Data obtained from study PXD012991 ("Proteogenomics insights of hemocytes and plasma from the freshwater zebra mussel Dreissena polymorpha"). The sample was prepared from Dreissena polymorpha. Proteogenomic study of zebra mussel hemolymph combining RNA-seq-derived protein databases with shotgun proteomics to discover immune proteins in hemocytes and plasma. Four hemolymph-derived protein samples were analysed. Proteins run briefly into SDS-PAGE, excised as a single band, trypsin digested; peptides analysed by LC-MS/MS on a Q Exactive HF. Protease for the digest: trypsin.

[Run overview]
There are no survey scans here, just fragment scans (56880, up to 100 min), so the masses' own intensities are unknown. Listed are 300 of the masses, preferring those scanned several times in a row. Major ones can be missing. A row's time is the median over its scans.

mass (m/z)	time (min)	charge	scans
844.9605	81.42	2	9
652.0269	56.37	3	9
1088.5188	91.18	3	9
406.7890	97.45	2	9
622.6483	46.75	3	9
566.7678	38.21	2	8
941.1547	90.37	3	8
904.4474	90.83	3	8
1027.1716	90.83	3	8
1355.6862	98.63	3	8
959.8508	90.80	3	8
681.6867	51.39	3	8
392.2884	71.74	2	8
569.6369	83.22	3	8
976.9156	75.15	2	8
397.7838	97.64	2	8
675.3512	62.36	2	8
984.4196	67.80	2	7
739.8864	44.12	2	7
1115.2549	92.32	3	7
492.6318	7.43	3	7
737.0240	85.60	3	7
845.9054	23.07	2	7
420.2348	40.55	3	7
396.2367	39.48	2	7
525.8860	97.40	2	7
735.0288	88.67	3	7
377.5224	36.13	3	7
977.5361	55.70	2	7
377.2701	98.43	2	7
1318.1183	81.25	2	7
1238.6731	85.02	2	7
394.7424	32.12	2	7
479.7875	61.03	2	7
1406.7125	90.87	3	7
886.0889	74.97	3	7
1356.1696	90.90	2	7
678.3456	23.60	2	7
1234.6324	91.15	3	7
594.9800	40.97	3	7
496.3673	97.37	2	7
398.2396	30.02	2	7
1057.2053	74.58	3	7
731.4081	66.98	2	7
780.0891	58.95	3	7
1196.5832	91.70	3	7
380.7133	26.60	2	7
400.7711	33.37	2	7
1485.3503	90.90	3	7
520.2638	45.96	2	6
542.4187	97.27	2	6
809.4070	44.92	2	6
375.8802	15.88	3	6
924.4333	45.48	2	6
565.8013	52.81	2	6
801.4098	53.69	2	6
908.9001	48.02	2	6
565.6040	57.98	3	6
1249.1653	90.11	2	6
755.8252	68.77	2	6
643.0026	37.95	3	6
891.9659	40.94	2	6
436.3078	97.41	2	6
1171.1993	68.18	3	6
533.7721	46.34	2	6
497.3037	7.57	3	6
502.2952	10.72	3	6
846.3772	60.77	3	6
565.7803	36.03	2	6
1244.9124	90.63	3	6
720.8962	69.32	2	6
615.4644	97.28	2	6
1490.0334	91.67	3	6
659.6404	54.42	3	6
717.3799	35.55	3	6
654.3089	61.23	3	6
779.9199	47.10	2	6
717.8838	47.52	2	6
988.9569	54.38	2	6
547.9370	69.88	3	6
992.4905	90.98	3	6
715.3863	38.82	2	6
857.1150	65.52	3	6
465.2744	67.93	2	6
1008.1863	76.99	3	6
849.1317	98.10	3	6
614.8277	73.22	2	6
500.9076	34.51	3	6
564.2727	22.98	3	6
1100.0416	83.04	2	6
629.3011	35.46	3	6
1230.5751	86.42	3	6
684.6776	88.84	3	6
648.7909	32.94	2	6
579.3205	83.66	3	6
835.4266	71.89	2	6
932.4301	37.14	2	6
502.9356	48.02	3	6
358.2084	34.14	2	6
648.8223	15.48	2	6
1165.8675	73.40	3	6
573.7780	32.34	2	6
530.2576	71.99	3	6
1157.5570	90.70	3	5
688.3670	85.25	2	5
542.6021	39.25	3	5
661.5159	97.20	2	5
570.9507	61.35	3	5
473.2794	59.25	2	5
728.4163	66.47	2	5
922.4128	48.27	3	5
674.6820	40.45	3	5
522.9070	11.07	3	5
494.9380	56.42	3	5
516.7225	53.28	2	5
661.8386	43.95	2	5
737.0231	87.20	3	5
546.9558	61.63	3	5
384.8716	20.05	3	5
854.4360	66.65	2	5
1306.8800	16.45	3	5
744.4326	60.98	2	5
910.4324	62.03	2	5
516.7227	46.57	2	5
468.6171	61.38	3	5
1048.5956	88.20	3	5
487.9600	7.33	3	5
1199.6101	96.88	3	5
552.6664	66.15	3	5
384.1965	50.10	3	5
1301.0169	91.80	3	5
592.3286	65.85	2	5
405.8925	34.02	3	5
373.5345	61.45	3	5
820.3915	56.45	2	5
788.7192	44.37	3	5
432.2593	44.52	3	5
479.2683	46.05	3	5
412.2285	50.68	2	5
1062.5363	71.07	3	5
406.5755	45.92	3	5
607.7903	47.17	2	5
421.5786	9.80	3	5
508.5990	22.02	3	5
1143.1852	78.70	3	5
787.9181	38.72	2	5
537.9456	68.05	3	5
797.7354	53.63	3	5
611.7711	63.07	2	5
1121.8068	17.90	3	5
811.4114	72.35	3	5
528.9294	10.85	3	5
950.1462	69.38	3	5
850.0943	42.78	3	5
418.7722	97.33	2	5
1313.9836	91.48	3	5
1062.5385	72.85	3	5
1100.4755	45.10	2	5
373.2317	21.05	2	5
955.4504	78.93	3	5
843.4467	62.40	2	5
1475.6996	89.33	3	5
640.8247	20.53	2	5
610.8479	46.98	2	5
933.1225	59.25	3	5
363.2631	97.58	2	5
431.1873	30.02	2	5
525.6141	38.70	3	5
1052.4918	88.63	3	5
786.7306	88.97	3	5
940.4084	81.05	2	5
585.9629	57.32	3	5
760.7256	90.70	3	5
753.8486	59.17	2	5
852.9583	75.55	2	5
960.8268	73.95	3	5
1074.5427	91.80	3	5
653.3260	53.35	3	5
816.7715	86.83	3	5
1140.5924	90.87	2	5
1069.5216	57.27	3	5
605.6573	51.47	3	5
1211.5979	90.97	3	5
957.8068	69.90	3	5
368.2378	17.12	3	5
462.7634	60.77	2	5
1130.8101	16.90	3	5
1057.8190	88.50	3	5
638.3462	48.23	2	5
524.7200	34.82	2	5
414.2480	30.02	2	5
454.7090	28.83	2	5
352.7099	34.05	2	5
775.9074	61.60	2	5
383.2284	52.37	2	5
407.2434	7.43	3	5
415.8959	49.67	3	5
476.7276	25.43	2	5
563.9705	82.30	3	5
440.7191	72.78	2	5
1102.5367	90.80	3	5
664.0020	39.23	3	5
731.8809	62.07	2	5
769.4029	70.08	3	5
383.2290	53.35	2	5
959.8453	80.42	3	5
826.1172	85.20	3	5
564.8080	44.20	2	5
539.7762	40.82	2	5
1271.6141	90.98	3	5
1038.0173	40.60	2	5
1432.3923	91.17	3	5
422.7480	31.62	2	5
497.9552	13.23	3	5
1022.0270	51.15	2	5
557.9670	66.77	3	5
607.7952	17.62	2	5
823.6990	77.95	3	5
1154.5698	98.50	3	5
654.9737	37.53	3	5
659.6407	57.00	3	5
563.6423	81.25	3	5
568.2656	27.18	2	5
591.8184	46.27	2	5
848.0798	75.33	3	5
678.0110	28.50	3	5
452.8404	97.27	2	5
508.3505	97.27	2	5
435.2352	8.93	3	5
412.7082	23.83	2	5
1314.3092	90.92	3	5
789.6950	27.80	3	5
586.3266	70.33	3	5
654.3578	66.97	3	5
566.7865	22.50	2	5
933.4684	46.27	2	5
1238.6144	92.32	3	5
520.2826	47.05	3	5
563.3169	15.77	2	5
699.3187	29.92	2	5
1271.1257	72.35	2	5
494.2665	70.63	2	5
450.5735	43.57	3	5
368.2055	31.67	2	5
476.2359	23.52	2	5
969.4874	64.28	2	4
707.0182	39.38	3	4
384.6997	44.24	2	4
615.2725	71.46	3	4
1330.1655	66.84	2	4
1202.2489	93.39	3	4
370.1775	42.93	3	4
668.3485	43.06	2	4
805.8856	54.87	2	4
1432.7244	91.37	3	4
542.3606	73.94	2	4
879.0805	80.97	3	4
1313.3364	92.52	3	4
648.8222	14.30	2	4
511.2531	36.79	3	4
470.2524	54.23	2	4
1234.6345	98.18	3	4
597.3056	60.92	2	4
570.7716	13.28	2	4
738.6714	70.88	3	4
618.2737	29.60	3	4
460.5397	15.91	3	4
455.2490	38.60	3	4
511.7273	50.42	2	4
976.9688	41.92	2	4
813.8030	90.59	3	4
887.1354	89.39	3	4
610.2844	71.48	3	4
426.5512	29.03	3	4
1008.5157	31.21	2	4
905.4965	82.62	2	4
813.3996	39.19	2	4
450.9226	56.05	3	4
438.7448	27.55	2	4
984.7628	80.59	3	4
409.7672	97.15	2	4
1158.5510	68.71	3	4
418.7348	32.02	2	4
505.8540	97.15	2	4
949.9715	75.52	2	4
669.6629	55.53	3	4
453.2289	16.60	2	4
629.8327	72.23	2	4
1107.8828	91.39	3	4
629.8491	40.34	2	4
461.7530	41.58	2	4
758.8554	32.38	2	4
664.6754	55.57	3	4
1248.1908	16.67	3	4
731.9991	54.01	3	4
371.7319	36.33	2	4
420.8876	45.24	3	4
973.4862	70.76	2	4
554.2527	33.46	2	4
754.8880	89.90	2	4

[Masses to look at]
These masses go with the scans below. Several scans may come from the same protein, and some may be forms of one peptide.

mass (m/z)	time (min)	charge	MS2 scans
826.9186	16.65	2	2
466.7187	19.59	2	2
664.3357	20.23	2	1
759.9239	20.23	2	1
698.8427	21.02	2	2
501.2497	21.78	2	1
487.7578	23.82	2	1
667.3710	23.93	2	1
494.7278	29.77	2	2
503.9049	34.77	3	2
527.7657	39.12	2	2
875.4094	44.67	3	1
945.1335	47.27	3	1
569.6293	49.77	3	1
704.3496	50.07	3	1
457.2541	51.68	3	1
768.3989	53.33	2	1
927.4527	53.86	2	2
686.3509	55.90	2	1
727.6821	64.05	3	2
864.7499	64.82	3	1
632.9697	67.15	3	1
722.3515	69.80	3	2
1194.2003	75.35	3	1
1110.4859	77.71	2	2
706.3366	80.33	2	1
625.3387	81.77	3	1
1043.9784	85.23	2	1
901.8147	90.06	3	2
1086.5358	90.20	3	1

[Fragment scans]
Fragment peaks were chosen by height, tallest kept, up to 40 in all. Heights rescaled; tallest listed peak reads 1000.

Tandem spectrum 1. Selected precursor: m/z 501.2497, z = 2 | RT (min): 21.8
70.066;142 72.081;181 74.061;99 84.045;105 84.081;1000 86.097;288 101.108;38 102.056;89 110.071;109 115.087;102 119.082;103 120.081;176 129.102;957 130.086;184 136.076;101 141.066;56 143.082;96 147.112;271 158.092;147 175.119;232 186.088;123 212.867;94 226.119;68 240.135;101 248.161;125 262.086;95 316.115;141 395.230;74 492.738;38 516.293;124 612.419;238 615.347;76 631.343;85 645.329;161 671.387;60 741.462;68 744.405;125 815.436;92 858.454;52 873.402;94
Match: KDEAYFTK (99%)
Assigned peaks:
* 74.061 = immonium T
* 84.045 = immonium E-H2O
* 84.081 = immonium K-NH3
* 101.108 = a1
* 102.056 = immonium E
* 120.081 = immonium F
* 129.102 = y1-H2O
* 130.086 = y1-NH3
* 136.076 = immonium Y
* 147.112 = y1
* 226.119 = b2-H2O
* 248.161 = y2
* 395.230 = y3
* 492.738 = precursor-NH3(2+)
* 873.402 = y7

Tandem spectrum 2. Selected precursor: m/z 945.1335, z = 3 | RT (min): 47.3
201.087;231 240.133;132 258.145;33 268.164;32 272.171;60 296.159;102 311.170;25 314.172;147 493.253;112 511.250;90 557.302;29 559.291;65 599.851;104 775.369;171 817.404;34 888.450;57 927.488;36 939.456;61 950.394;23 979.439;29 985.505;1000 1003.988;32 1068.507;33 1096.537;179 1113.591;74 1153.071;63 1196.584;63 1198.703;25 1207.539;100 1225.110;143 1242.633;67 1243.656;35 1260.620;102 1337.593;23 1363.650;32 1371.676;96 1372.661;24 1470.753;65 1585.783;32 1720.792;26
Match: no confident match

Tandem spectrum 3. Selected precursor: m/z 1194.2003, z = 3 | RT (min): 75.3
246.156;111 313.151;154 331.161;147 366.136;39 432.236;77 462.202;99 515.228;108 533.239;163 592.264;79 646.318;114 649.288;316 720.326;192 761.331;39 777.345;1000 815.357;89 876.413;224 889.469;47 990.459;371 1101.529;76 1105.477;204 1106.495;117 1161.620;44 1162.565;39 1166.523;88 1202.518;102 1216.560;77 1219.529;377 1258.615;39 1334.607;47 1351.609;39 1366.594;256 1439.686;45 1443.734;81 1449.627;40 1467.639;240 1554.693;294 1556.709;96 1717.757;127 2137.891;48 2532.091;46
Match: TTQMAIDTGKPLWSSEDYSTFNDNVGAGC(cam)WAR as its M+2 isotope (99%)
Assigned peaks:
* 246.156 = y2
* 313.151 = b3-H2O
* 331.161 = b3
* 432.236 = y3
* 462.202 = b4
* 515.228 = b5-H2O
* 533.239 = b5
* 592.264 = y4
* 646.318 = b6
* 649.288 = y5
* 720.326 = y6
* 777.345 = y7
* 876.413 = y8
* 990.459 = y9
* 1105.477 = y10
* 1219.529 = y11
* 1366.594 = y12
* 1443.734 = b13
* 1449.627 = y13-H2O
* 1467.639 = y13
* 2532.091 = y22

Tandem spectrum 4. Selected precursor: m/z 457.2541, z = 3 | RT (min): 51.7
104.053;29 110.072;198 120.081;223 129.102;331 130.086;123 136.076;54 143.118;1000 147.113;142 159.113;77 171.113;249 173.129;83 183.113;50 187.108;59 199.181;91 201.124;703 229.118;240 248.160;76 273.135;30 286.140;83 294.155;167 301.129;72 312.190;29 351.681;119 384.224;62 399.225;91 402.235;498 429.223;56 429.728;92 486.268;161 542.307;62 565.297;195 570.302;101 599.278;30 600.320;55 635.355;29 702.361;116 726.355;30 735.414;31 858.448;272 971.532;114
Match: AVDIIGVHYPGTK (99%)
Assigned peaks:
* 110.072 = immonium H
* 129.102 = y1-H2O
* 130.086 = y1-NH3
* 136.076 = immonium Y
* 143.118 = a2
* 147.113 = y1
* 171.113 = b2
* 201.124 = DI-CO internal
* 229.118 = DI internal
* 248.160 = y2
* 273.135 = HY-CO internal
* 286.140 = b3
* 294.155 = GVH internal
* 301.129 = HY internal
* 351.681 = y6(2+)
* 384.224 = y4-H2O
* 399.225 = b4
* 402.235 = y4
* 429.728 = y8(2+)
* 486.268 = y9(2+)
* 565.297 = y5
* 600.320 = y11(2+)
* 702.361 = y6
* 858.448 = y8
* 971.532 = y9

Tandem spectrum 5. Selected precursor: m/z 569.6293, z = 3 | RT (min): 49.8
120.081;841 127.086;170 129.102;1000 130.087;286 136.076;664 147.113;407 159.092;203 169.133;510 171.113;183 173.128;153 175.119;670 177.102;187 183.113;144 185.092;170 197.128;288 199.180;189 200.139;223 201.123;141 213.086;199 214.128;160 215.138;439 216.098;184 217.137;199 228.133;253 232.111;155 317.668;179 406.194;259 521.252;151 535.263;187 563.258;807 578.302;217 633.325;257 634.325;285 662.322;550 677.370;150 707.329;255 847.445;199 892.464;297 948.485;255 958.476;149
Match: not identified

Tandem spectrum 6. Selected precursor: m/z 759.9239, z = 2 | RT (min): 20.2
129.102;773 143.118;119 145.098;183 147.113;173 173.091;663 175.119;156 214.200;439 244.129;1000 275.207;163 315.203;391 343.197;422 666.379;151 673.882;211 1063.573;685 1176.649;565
Match: TAAVISTKDEVEKK (90%)
Assigned peaks:
* 129.102 = y1-H2O
* 145.098 = a2
* 147.113 = y1
* 173.091 = b2
* 244.129 = b3
* 275.207 = y2
* 315.203 = a4
* 343.197 = b4
* 673.882 = y12(2+)
* 1063.573 = y9
* 1176.649 = y10

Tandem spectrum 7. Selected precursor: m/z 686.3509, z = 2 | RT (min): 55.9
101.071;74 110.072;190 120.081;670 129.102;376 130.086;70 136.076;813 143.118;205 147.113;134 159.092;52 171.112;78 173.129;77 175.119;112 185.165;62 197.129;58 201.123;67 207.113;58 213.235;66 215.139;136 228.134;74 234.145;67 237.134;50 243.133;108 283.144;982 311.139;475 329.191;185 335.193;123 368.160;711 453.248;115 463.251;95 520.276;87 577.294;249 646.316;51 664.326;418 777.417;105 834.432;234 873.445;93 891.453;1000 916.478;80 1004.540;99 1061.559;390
Match: FYGIGGLSGGGATSK (99%)
Assigned peaks:
* 120.081 = immonium F
* 129.102 = y1-H2O
* 130.086 = y1-NH3
* 136.076 = immonium Y
* 143.118 = GI-CO internal
* 147.113 = y1
* 171.112 = GI internal
* 173.129 = LS-CO internal
* 201.123 = LS internal
* 228.134 = GIG internal
* 234.145 = y2
* 283.144 = a2
* 311.139 = b2
* 335.193 = y3
* 368.160 = b3
* 463.251 = y5
* 520.276 = y6
* 577.294 = y7
* 646.316 = y8-H2O
* 664.326 = y8
* 777.417 = y9
* 834.432 = y10
* 873.445 = y11-H2O
* 891.453 = y11
* 1004.540 = y12
* 1061.559 = y13

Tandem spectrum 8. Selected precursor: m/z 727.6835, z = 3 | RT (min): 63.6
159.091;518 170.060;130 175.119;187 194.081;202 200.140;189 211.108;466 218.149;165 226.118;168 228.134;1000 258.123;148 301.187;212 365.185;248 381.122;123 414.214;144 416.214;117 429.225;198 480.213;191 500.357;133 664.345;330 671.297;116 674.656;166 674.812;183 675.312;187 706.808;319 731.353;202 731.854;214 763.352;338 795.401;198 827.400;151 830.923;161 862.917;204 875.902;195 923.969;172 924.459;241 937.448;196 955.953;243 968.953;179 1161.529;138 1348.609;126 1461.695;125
Match: VQWAK(carb)LAEQGERFDDM(ox)AK (25%); or something unlisted (75%)
Assigned peaks:
* 159.091 = immonium W
* 200.140 = a2
* 211.108 = b2-NH3
* 218.149 = y2
* 228.134 = b2
* 258.123 = WA internal
* 301.187 = y3-CH4SO
* 365.185 = y3
* 414.214 = b3
* 416.214 = y4-CH4SO
* 429.225 = WAK(carb) internal
* 480.213 = y4
* 671.297 = y11(2+)
* 674.812 = y12-CH4SO(2+)
* 675.312 = y12-CH4SO(2+)+i
* 706.808 = y12(2+)
* 731.353 = y13-CH4SO(2+)
* 731.854 = y13-CH4SO(2+)+i
* 763.352 = y13(2+)
* 875.902 = y15-NH3(2+)
* 968.953 = y16-NH3(2+)
* 1348.609 = y12-CH4SO
* 1461.695 = y13-CH4SO

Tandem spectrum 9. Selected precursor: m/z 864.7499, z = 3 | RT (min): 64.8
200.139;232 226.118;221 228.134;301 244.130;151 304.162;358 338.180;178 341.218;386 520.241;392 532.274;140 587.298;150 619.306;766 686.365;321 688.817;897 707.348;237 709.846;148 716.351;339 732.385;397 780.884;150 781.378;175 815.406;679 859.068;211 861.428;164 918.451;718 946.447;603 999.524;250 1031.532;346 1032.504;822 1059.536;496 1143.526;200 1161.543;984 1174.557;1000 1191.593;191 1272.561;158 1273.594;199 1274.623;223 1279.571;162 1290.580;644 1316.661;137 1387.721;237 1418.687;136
Match: AMREVVEMLDKEENGELSVEER (99%)
Assigned peaks:
* 244.130 = DK internal
* 304.162 = y2
* 532.274 = y4
* 587.298 = b5
* 619.306 = y5
* 686.365 = b6
* 707.348 = b12-H2O(2+)
* 709.846 = y12(2+)
* 716.351 = b12(2+)
* 732.385 = y6
* 780.884 = b13(2+)
* 815.406 = b7
* 859.068 = precursor-NH3(3+)
* 861.428 = y7
* 918.451 = y8
* 946.447 = b8
* 1032.504 = y9
* 1059.536 = b9
* 1143.526 = y10-H2O
* 1161.543 = y10
* 1174.557 = b10
* 1272.561 = y11-H2O
* 1290.580 = y11
* 1418.687 = y12

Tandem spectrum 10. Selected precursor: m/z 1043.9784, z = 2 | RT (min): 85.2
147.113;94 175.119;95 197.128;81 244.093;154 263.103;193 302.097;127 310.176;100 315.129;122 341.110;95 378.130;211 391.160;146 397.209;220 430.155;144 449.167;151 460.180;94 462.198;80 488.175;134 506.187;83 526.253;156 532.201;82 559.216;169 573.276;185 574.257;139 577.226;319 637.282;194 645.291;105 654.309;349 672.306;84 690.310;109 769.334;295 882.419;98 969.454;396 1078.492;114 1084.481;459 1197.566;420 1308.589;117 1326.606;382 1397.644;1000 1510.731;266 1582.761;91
Match: GAFDDAIAELDSLDQESYK (99%)
Assigned peaks:
* 147.113 = y1
* 244.093 = DQ internal
* 263.103 = FD internal
* 302.097 = DDA internal
* 310.176 = y2
* 378.130 = FDD internal
* 391.160 = b4
* 397.209 = y3
* 449.167 = AFDD internal
* 488.175 = b5-H2O
* 506.187 = b5
* 526.253 = y4
* 559.216 = b6-H2O
* 577.226 = b6
* 637.282 = y5-NH3
* 654.309 = y5
* 672.306 = b7-H2O
* 690.310 = b7
* 769.334 = y6
* 882.419 = y7
* 969.454 = y8
* 1084.481 = y9
* 1197.566 = y10
* 1308.589 = y11-H2O
* 1326.606 = y11
* 1397.644 = y12
* 1510.731 = y13

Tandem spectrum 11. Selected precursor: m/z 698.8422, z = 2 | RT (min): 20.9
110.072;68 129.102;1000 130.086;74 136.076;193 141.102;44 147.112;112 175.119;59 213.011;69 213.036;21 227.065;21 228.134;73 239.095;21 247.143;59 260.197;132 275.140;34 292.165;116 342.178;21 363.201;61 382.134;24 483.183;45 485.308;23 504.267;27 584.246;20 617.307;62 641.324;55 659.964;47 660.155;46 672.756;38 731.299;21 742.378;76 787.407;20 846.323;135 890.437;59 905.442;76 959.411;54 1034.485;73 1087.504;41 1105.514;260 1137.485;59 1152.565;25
Match: YKAEYTHEDLK (99%)
Assigned peaks:
* 110.072 = immonium H
* 129.102 = y1-H2O
* 130.086 = y1-NH3
* 136.076 = immonium Y
* 147.112 = y1
* 260.197 = y2
* 275.140 = b2-NH3
* 292.165 = b2
* 363.201 = b3
* 382.134 = HED internal
* 483.183 = THED internal
* 504.267 = y4
* 617.307 = y10(2+)
* 641.324 = y5
* 742.378 = y6
* 905.442 = y7
* 1034.485 = y8
* 1087.504 = y9-H2O
* 1105.514 = y9
* 1137.485 = b9

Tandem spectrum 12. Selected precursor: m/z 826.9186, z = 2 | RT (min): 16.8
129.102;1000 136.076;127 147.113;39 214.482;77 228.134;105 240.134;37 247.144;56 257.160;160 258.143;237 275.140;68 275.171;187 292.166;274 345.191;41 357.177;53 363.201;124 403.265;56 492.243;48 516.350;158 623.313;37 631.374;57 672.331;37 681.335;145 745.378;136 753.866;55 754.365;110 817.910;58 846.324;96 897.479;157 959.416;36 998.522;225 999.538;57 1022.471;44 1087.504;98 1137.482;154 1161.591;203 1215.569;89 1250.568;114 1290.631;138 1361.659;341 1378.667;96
Relative to scan 11, the neutral mass is about 256.15 Da heavier. The peaks in common include that scan's b2, b3, b9 and y1. Shifted by that mass: that scan's y2 to 516.350 (y4 here), y5 to 897.479 (y7 here), y6 to 998.522 (y8 here), y7 to 1161.591 (y9 here), y8 to 1290.631 (y10 here).
Match: YKAEYTHEDLKQK (99%)
Assigned peaks:
* 129.102 = y1-H2O
* 136.076 = immonium Y
* 147.113 = y1
* 257.160 = y2-H2O
* 258.143 = y2-NH3
* 275.140 = b2-NH3
* 275.171 = y2
* 292.166 = b2
* 345.191 = b3-H2O
* 363.201 = b3
* 403.265 = y3
* 492.243 = b4
* 516.350 = y4
* 631.374 = y5
* 672.331 = y11-H2O(2+)
* 681.335 = y11(2+)
* 745.378 = y12(2+)
* 753.866 = b12(2+)
* 817.910 = precursor-H2O(2+)
* 897.479 = y7
* 998.522 = y8
* 1022.471 = b8
* 1137.482 = b9
* 1161.591 = y9
* 1250.568 = b10
* 1290.631 = y10
* 1361.659 = y11
* 1378.667 = b11

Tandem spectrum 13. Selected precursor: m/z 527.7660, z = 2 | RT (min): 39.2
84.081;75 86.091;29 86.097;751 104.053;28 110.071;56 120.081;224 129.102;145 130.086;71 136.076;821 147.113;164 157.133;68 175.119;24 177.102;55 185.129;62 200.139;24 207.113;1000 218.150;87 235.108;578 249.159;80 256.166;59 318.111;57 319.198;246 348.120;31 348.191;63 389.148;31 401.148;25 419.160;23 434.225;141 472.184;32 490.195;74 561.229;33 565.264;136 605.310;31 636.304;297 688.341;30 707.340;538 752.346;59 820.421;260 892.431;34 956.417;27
Match: AYIAAMDTAK (99%)
Assigned peaks:
* 84.081 = immonium K-NH3
* 86.097 = immonium L/I
* 104.053 = immonium M
* 129.102 = y1-H2O
* 130.086 = y1-NH3
* 136.076 = immonium Y
* 147.113 = y1
* 157.133 = IA-CO internal
* 185.129 = IA internal
* 200.139 = y2-H2O
* 207.113 = a2
* 218.150 = y2
* 235.108 = b2
* 256.166 = IAA internal
* 318.111 = AMD internal
* 319.198 = y3
* 348.120 = MDT internal
* 348.191 = b3
* 389.148 = AAMD internal
* 419.160 = AMDT internal
* 434.225 = y4
* 565.264 = y5
* 636.304 = y6
* 707.340 = y7
* 820.421 = y8

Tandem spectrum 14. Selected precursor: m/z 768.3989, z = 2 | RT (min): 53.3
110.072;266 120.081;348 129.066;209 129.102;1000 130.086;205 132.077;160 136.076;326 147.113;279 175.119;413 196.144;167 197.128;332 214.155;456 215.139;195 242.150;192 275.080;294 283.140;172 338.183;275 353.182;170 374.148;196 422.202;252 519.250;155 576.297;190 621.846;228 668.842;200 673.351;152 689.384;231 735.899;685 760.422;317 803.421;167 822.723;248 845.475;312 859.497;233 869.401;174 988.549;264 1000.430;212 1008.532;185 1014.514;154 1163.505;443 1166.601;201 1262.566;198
Match: QIQSAYGVLTEAQK (90%)
Assigned peaks:
* 129.102 = y1-H2O
* 130.086 = y1-NH3
* 136.076 = immonium Y
* 147.113 = y1
* 214.155 = a2
* 242.150 = b2
* 353.182 = b3-NH3
* 576.297 = y5
* 689.384 = y6
* 845.475 = y8
* 1008.532 = y9
* 1166.601 = y11

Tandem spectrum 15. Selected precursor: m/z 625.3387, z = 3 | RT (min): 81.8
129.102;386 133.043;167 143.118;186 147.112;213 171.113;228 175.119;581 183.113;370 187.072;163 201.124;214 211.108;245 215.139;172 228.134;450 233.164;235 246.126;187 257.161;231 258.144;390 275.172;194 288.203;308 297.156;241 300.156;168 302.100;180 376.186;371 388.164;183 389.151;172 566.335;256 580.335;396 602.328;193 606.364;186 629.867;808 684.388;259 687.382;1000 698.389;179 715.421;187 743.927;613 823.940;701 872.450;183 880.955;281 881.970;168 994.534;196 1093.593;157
Match: LNC(cam)LDVSMILAEAIRR (99%)
Assigned peaks:
* 133.043 = immonium C(cam)
* 175.119 = y1
* 211.108 = b2-NH3
* 228.134 = b2
* 388.164 = b3
* 389.151 = C(cam)LD internal
* 580.335 = y10(2+)
* 629.867 = y11(2+)
* 687.382 = y12(2+)
* 698.389 = y6-NH3
* 715.421 = y6
* 743.927 = y13(2+)
* 823.940 = y14(2+)
* 872.450 = y15-NH3(2+)
* 880.955 = y15(2+)

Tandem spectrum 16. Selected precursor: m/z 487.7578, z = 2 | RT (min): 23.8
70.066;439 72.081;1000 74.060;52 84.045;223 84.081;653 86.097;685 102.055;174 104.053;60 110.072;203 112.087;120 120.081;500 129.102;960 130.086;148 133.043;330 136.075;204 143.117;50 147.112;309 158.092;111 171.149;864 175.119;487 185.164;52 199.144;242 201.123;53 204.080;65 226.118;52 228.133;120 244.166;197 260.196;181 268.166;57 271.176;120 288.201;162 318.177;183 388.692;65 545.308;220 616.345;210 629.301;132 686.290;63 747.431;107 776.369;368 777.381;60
Match: VVC(cam)AGGLGNK (99%)
Assigned peaks:
* 72.081 = immonium V
* 84.081 = immonium K-NH3
* 86.097 = immonium L/I
* 129.102 = y1-H2O
* 130.086 = y1-NH3
* 133.043 = immonium C(cam)
* 147.112 = y1
* 171.149 = a2
* 199.144 = b2
* 228.133 = GGL internal
* 318.177 = y3
* 388.692 = y8(2+)
* 545.308 = y6
* 616.345 = y7
* 776.369 = y8

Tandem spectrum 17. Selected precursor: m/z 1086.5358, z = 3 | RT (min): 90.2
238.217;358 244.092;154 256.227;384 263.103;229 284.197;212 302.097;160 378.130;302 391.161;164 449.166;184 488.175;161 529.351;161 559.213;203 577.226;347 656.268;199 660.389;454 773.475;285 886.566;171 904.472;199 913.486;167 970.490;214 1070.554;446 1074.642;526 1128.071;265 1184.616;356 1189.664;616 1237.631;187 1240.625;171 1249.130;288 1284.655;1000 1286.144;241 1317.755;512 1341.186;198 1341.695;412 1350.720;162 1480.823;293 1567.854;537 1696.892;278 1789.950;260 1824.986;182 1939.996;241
Against scan 10, the neutral mass is about 1170.64 Da heavier. The peaks in common include that scan's b4 and b6. Shifted by that mass: that scan's y1 to 1317.755 (y11 here), y2 to 1480.823 (y12 here), y3 to 1567.854 (y13 here), y4 to 1696.892 (y14 here), y5 to 1824.986 (y15 here).
Match: GAFDDAIAELDSLDQESYKDSTLIMQLLR (99%)
Assigned peaks:
* 244.092 = DQ internal
* 263.103 = FD internal
* 302.097 = DDA internal
* 378.130 = FDD internal
* 391.161 = b4
* 449.166 = AFDD internal
* 488.175 = b5-H2O
* 529.351 = y4
* 559.213 = b6-H2O
* 577.226 = b6
* 660.389 = y5
* 773.475 = y6
* 886.566 = y7
* 904.472 = y15-NH3(2+)
* 970.490 = y16(2+)
* 1070.554 = y18(2+)
* 1074.642 = y9
* 1128.071 = y19(2+)
* 1184.616 = y20(2+)
* 1189.664 = y10
* 1240.625 = y21-NH3(2+)
* 1249.130 = y21(2+)
* 1284.655 = y22(2+)
* 1317.755 = y11
* 1341.186 = y23(2+)
* 1341.695 = y23(2+)+i
* 1480.823 = y12
* 1567.854 = y13
* 1696.892 = y14
* 1824.986 = y15
* 1939.996 = y16

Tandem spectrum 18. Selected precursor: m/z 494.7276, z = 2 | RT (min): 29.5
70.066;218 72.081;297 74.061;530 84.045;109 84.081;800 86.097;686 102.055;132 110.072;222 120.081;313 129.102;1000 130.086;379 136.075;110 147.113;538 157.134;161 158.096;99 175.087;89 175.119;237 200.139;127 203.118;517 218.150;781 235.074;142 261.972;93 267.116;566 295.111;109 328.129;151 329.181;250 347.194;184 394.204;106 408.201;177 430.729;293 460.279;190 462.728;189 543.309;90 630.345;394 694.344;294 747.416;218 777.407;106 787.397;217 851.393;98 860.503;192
Match: M(ox)FSM(ox)IEAK (99%)
Assigned peaks:
* 84.045 = immonium E-H2O
* 84.081 = immonium K-NH3
* 86.097 = immonium L/I
* 102.055 = immonium E
* 120.081 = immonium F
* 129.102 = y1-H2O
* 130.086 = y1-NH3
* 147.113 = y1
* 200.139 = y2-H2O
* 218.150 = y2
* 267.116 = a2
* 295.111 = b2
* 329.181 = y3-H2O
* 347.194 = y3
* 460.279 = y4
* 462.728 = precursor-CH4SO(2+)
* 630.345 = y6-CH4SO
* 694.344 = y6

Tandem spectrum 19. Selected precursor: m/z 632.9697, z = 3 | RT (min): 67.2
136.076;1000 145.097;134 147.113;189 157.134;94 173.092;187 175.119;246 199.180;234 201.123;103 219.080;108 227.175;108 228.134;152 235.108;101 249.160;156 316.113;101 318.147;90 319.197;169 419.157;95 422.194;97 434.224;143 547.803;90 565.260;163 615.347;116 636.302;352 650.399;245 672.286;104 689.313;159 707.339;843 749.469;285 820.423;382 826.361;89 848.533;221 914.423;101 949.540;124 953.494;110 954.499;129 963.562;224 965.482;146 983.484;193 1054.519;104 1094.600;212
Relative to scan 13, the neutral mass is about 842.37 Da heavier. The peaks in common include scan 13's y1, y3, y4, y5, y6, y7 and y8.
Match: VQDEAEK(carb)AYIAAMDTAK (90%)
Assigned peaks:
* 136.076 = immonium Y
* 145.097 = TA-CO internal
* 147.113 = y1
* 173.092 = TA internal
* 201.123 = y2-NH3
* 228.134 = b2
* 235.108 = AY internal
* 316.113 = DEA internal
* 319.197 = y3
* 419.157 = AMDT internal
* 422.194 = b7(2+)
* 434.224 = y4
* 565.260 = y5
* 636.302 = y6
* 672.286 = b6
* 707.339 = y7
* 820.423 = y8
* 826.361 = b7-NH3
* 914.423 = b8
* 965.482 = y9-H2O
* 983.484 = y9
* 1054.519 = y10

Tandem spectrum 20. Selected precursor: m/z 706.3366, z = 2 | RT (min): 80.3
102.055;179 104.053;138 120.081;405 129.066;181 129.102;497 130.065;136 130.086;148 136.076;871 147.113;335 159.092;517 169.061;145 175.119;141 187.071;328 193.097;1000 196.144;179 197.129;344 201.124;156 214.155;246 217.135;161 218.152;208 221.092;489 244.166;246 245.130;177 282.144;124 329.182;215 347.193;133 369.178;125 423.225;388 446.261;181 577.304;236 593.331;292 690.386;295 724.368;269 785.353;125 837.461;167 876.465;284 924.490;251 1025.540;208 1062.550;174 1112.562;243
Match: GYEWWLMVEAK (99%)
Assigned peaks:
* 102.055 = immonium E
* 104.053 = immonium M
* 129.102 = y1-H2O
* 130.086 = y1-NH3
* 136.076 = immonium Y
* 147.113 = y1
* 159.092 = immonium W
* 193.097 = a2
* 201.124 = y2-NH3
* 218.152 = y2
* 221.092 = b2
* 245.130 = LM internal
* 329.182 = y3-H2O
* 347.193 = y3
* 446.261 = y4
* 577.304 = y5
* 690.386 = y6
* 876.465 = y7
* 1062.550 = y8

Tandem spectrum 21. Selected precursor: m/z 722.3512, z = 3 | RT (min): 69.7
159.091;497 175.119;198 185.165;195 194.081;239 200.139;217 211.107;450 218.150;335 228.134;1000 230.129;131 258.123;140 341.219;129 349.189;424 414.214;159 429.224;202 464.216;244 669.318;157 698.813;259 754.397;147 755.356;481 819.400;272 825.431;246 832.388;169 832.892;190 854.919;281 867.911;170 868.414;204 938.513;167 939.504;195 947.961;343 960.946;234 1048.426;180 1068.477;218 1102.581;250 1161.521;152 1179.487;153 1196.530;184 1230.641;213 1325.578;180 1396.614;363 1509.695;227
Match: VQWAK(carb)LAEQGERFDDMAK (75%); or something unlisted (25%)
Assigned peaks:
* 159.091 = immonium W
* 200.139 = a2
* 211.107 = b2-NH3
* 218.150 = y2
* 228.134 = b2
* 230.129 = WA-CO internal
* 258.123 = WA internal
* 349.189 = y3
* 414.214 = b3
* 429.224 = WAK(carb) internal
* 464.216 = y4
* 698.813 = y12(2+)
* 755.356 = y13(2+)
* 832.388 = y14-NH3(2+)
* 832.892 = y14-NH3(2+)+i
* 867.911 = y15-NH3(2+)
* 868.414 = y15-NH3(2+)+i
* 960.946 = y16-NH3(2+)
* 1068.477 = y9
* 1196.530 = y10
* 1325.578 = y11
* 1396.614 = y12
* 1509.695 = y13

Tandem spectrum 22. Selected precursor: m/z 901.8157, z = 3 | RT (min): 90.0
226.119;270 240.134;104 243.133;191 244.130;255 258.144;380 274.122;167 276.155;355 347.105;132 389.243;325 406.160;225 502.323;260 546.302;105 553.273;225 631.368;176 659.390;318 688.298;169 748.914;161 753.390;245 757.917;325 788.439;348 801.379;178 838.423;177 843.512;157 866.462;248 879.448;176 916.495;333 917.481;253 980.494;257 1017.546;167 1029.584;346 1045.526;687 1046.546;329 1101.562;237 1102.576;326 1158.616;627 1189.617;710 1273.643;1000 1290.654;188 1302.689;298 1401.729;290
Match: FREIIEQELDKIC(cam)GEVLELLEK (99%)
Assigned peaks:
* 243.133 = EI internal
* 244.130 = DK internal
* 258.144 = y2-H2O
* 274.122 = IC(cam) internal
* 276.155 = y2
* 347.105 = C(cam)GE internal
* 389.243 = y3
* 502.323 = y4
* 546.302 = b4
* 631.368 = y5
* 659.390 = b5
* 748.914 = b12-H2O(2+)
* 757.917 = b12(2+)
* 788.439 = b6
* 843.512 = y7
* 916.495 = b7
* 980.494 = b16(2+)
* 1029.584 = y9
* 1045.526 = b8
* 1101.562 = b18(2+)
* 1158.616 = b9
* 1189.617 = y10
* 1273.643 = b10
* 1302.689 = y11
* 1401.729 = b11

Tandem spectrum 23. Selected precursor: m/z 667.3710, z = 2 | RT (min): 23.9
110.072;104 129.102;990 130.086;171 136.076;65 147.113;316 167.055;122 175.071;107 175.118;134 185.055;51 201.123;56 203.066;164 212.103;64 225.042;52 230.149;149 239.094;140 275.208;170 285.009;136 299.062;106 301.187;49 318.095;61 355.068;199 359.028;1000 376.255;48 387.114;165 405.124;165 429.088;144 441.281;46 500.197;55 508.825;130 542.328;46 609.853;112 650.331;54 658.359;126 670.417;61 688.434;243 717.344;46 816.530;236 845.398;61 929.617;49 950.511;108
Match: DSDSLKAQLTKK (99%)
Assigned peaks:
* 129.102 = y1-H2O
* 130.086 = y1-NH3
* 147.113 = y1
* 175.071 = a2
* 185.055 = b2-H2O
* 201.123 = SL internal
* 203.066 = b2
* 230.149 = TK internal
* 275.208 = y2
* 318.095 = b3
* 376.255 = y3
* 387.114 = b4-H2O
* 405.124 = b4
* 441.281 = LKAQ internal
* 500.197 = b5-H2O
* 508.825 = y9(2+)
* 609.853 = y11(2+)
* 658.359 = precursor-H2O(2+)
* 670.417 = y6-H2O
* 688.434 = y6
* 717.344 = b7
* 816.530 = y7
* 845.398 = b8
* 929.617 = y8

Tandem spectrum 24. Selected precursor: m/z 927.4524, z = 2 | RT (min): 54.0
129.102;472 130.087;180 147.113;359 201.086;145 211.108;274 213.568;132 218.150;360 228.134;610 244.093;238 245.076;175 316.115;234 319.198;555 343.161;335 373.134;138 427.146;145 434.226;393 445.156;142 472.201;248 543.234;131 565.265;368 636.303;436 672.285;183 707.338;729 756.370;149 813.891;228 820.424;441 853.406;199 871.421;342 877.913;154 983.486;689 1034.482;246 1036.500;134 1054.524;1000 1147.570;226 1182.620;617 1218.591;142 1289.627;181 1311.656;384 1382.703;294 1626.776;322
Compared with scan 19, this peptide measures about 43.00 Da lighter. Shared peaks include that scan's y3, y4, y5, y6, y7, y8, y9 and y10. Moved by the same mass: that scan's b8 to 871.421.
Match: VQDEAEKAYIAAMDTAK (99%)
Assigned peaks:
* 129.102 = y1-H2O
* 130.087 = y1-NH3
* 147.113 = y1
* 201.086 = EA internal
* 211.108 = b2-NH3
* 218.150 = y2
* 228.134 = b2
* 244.093 = QD internal
* 245.076 = DE internal
* 316.115 = DEA internal
* 319.198 = y3
* 343.161 = b3
* 373.134 = QDE internal
* 434.226 = y4
* 445.156 = DEAE internal
* 472.201 = b4
* 543.234 = b5
* 565.265 = y5
* 636.303 = y6
* 672.285 = b6
* 707.338 = y7
* 756.370 = y14(2+)
* 813.891 = y15(2+)
* 820.424 = y8
* 853.406 = b8-H2O
* 871.421 = b8
* 877.913 = y16(2+)
* 983.486 = y9
* 1034.482 = b9
* 1036.500 = y10-H2O
* 1054.524 = y10
* 1147.570 = b10
* 1182.620 = y11
* 1218.591 = b11
* 1289.627 = b12
* 1311.656 = y12
* 1382.703 = y13
* 1626.776 = y15

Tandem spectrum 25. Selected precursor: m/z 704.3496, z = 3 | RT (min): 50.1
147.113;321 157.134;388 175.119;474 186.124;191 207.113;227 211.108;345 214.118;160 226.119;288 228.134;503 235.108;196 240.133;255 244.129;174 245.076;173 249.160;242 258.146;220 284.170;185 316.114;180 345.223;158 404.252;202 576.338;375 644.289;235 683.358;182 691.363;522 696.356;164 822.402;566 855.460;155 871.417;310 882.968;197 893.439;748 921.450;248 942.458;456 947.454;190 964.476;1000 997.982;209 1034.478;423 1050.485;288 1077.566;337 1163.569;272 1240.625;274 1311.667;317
Relative to scan 24, this peptide measures about 257.14 Da heavier. The peaks in common include that scan's b2, b8, b9 and y1. Shifted by that mass: scan 24's y3 to 576.338 (y5 here), y4 to 691.363 (y6 here), y5 to 822.402 (y7 here), y6 to 893.439 (y8 here), y7 to 964.476 (y9 here).
Match: VQDEAEKAYIAAMDTAKEK (99%)
Assigned peaks:
* 147.113 = y1
* 207.113 = AY-CO internal
* 211.108 = b2-NH3
* 228.134 = b2
* 235.108 = AY internal
* 245.076 = DE internal
* 258.146 = y2-H2O
* 316.114 = DEA internal
* 404.252 = y3
* 576.338 = y5
* 691.363 = y6
* 822.402 = y7
* 871.417 = b8
* 893.439 = y8
* 942.458 = y17(2+)
* 947.454 = y9-NH3
* 964.476 = y9
* 997.982 = y18-NH3(2+)
* 1034.478 = b9
* 1077.566 = y10
* 1240.625 = y11
* 1311.667 = y12

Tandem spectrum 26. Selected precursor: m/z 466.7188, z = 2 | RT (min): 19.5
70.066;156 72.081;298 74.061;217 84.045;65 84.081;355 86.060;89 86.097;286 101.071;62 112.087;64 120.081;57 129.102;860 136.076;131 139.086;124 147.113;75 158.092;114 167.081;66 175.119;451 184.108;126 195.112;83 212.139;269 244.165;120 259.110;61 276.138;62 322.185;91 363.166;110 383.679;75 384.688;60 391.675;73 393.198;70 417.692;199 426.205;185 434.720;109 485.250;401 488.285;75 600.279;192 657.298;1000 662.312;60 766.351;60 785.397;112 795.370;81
Match: M(ox)KGDYFR (99%)
Assigned peaks:
* 84.081 = immonium K-NH3
* 112.087 = immonium R-NH3
* 120.081 = immonium F
* 136.076 = immonium Y
* 158.092 = y1-NH3
* 175.119 = y1
* 212.139 = b2-CH4SO
* 259.110 = b2-NH3
* 276.138 = b2
* 322.185 = y2
* 384.688 = y6-NH3(2+)
* 393.198 = y6(2+)
* 434.720 = precursor-CH4SO(2+)
* 485.250 = y3
* 600.279 = y4
* 657.298 = y5
* 785.397 = y6

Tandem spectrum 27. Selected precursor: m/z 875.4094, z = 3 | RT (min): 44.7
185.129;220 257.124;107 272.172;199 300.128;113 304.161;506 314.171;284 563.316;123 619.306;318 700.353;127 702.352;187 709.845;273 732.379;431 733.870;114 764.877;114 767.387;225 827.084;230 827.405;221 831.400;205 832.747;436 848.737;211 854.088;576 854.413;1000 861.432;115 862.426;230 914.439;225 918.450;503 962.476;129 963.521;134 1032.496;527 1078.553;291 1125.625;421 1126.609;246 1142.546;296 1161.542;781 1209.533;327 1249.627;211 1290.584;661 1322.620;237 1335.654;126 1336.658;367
Against scan 9, this peptide measures about 31.98 Da heavier. Recurring here: scan 9's y5, y6, y7, y8, y9, y10, y11 and y12(2+).
Match: AM(ox)REVVEM(ox)LDKEENGELSVEER (99%)
Assigned peaks:
* 304.161 = y2
* 619.306 = y5
* 702.352 = b6
* 709.845 = y12(2+)
* 732.379 = y6
* 831.400 = b7
* 861.432 = y7
* 914.439 = b8-CH4SO
* 918.450 = y8
* 1032.496 = y9
* 1142.546 = b10-CH4SO
* 1161.542 = y10
* 1290.584 = y11

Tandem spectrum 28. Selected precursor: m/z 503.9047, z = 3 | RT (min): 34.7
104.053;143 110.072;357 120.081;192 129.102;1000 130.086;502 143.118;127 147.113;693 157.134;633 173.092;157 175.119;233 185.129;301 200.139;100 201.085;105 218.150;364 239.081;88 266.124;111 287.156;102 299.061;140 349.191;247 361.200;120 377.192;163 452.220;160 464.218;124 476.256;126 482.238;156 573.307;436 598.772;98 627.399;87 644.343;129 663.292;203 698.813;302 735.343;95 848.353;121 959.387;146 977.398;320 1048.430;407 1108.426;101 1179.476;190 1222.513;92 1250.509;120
Match: LAEQGERFDDMAK (99%)
Assigned peaks:
* 104.053 = immonium M
* 120.081 = immonium F
* 129.102 = y1-H2O
* 130.086 = y1-NH3
* 147.113 = y1
* 157.134 = a2
* 173.092 = AE-CO internal
* 185.129 = b2
* 200.139 = y2-H2O
* 201.085 = AE internal
* 218.150 = y2
* 349.191 = y3
* 464.218 = y4
* 598.772 = y10(2+)
* 663.292 = y11(2+)
* 698.813 = y12(2+)

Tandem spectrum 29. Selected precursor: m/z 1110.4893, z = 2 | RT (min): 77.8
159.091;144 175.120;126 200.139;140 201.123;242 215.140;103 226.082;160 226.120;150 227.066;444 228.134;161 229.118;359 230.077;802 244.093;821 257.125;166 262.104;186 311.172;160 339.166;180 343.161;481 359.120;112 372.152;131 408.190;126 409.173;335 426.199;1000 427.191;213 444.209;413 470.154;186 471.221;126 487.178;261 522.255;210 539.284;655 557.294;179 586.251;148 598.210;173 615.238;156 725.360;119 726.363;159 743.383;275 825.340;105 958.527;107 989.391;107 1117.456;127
Match: DNLTLWTSDAQQDDQQVEN (90%)
Assigned peaks:
* 159.091 = immonium W
* 200.139 = NL-CO internal
* 201.123 = VE-CO internal
* 215.140 = LT internal
* 228.134 = NL internal
* 229.118 = VE internal
* 230.077 = b2
* 244.093 = y2-H2O
* 257.125 = QQ internal
* 262.104 = y2
* 343.161 = b3
* 359.120 = QDD internal
* 372.152 = QQD internal
* 426.199 = b4-H2O
* 444.209 = b4
* 471.221 = y4-H2O
* 487.178 = QQDD internal
* 539.284 = b5-H2O
* 557.294 = b5
* 725.360 = b6-H2O

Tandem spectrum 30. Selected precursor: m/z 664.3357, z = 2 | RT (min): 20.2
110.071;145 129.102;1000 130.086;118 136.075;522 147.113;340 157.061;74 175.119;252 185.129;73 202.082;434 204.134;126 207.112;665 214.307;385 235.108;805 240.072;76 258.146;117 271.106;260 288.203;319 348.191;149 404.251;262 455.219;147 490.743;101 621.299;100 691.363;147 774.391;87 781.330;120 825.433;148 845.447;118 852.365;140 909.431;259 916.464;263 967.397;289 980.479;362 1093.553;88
Against scan 13, this peptide measures about 273.14 Da heavier. Recurring here: scan 13's b2, b3 and y1. Moved by the same mass: that scan's y6 to 909.431 (y8 here), y7 to 980.479 (y9 here), y8 to 1093.553 (y10 here).
Match: AYIAAM(ox)DTAKEK (90%)
Assigned peaks:
* 129.102 = y1-H2O
* 130.086 = y1-NH3
* 136.075 = immonium Y
* 147.113 = y1
* 185.129 = IA internal
* 207.112 = a2
* 235.108 = b2
* 258.146 = y2-H2O
* 348.191 = b3
* 404.251 = y3
* 455.219 = y8(2+)
* 490.743 = y9(2+)
* 691.363 = y6
* 909.431 = y8
* 980.479 = y9
* 1093.553 = y10

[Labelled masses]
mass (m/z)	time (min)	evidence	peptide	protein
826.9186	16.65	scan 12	YKAEYTHEDLKQK	14-3-3 domain-containing protein (A0A9D4IB75)
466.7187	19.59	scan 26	M(ox)KGDYFR	14-3-3 domain-containing protein (A0A9D4IB75)
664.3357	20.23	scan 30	AYIAAM(ox)DTAKEK	14-3-3 domain-containing protein (A0A9D4IB75)
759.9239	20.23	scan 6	TAAVISTKDEVEKK	Poly [ADP-ribose] polymerase (A0A9D4KS60)
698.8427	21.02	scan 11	YKAEYTHEDLK	14-3-3 domain-containing protein (A0A9D4IB75)
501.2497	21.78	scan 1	KDEAYFTK	Poly [ADP-ribose] polymerase (A0A9D4KS60)
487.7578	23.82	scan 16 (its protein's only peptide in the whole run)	VVC(cam)AGGLGNK	Uncharacterized protein (A0A9D4N1W0) (rests on one peptide)
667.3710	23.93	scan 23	DSDSLKAQLTKK	14-3-3 domain-containing protein (A0A9D4IB75)
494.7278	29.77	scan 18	M(ox)FSM(ox)IEAK	14-3-3 domain-containing protein (A0A9D4IB75)
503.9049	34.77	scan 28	LAEQGERFDDMAK	14-3-3 domain-containing protein (A0A9D4IB75)
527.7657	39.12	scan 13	AYIAAMDTAK	14-3-3 domain-containing protein (A0A9D4IB75)
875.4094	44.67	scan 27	AM(ox)REVVEM(ox)LDKEENGELSVEER	14-3-3 domain-containing protein (A0A9D4IB75)
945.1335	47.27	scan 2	no label	-
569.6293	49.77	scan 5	no label	-
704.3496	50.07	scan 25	VQDEAEKAYIAAMDTAKEK	14-3-3 domain-containing protein (A0A9D4IB75)
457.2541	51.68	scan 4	AVDIIGVHYPGTK	galactosylceramidase (A0A9D3YXM8)
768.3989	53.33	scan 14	QIQSAYGVLTEAQK	Poly [ADP-ribose] polymerase (A0A9D4KS60)
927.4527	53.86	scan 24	VQDEAEKAYIAAMDTAK	14-3-3 domain-containing protein (A0A9D4IB75)
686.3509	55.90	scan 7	FYGIGGLSGGGATSK	galactosylceramidase (A0A9D3YXM8)
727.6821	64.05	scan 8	VQWAK(carb)LAEQGERFDDM(ox)AK (only a guess)	14-3-3 domain-containing protein (A0A9D4IB75), if the peptide is right
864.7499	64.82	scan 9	AMREVVEMLDKEENGELSVEER	14-3-3 domain-containing protein (A0A9D4IB75)
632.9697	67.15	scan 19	VQDEAEK(carb)AYIAAMDTAK	14-3-3 domain-containing protein (A0A9D4IB75)
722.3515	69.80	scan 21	VQWAK(carb)LAEQGERFDDMAK (uncertain)	14-3-3 domain-containing protein (A0A9D4IB75), if the peptide is right
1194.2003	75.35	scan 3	TTQMAIDTGKPLWSSEDYSTFNDNVGAGC(cam)WAR as its M+2 isotope	galactosylceramidase (A0A9D3YXM8)
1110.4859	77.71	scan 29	DNLTLWTSDAQQDDQQVEN	14-3-3 domain-containing protein (A0A9D4IB75)
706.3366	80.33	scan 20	GYEWWLMVEAK	galactosylceramidase (A0A9D3YXM8)
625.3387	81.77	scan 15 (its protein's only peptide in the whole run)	LNC(cam)LDVSMILAEAIRR	ribose-phosphate diphosphokinase (A0A9D4KM13) (rests on one peptide)
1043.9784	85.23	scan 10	GAFDDAIAELDSLDQESYK	14-3-3 domain-containing protein (A0A9D4IB75)
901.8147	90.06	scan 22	FREIIEQELDKIC(cam)GEVLELLEK	14-3-3 domain-containing protein (A0A9D4IB75)
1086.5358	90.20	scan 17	GAFDDAIAELDSLDQESYKDSTLIMQLLR	14-3-3 domain-containing protein (A0A9D4IB75)

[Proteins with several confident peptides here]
- Scans 1, 6 and 14: 3 peptides of Poly [ADP-ribose] polymerase (DPMN_086853, A0A9D4KS60). These scans cover residues 420-433, 500-507 and 696-709 of its 1001 residues.
- Scans 3, 4, 7 and 20: 4 peptides of galactosylceramidase (DPMN_066583, A0A9D3YXM8). These scans cover residues 37-51, 110-120 and 228-272 of its 433 residues.
- Scans 9, 10, 11, 12, 13, 17, 18, 19, 22, 23, 24, 25, 26, 27, 28, 29 and 30: 15 peptides of 14-3-3 domain-containing protein (DPMN_189858, A0A9D4IB75). These scans cover residues 13-47, 67-74, 77-110, 128-166 and 201-248 of its 248 residues. Scans 8 and 21 may belong here too.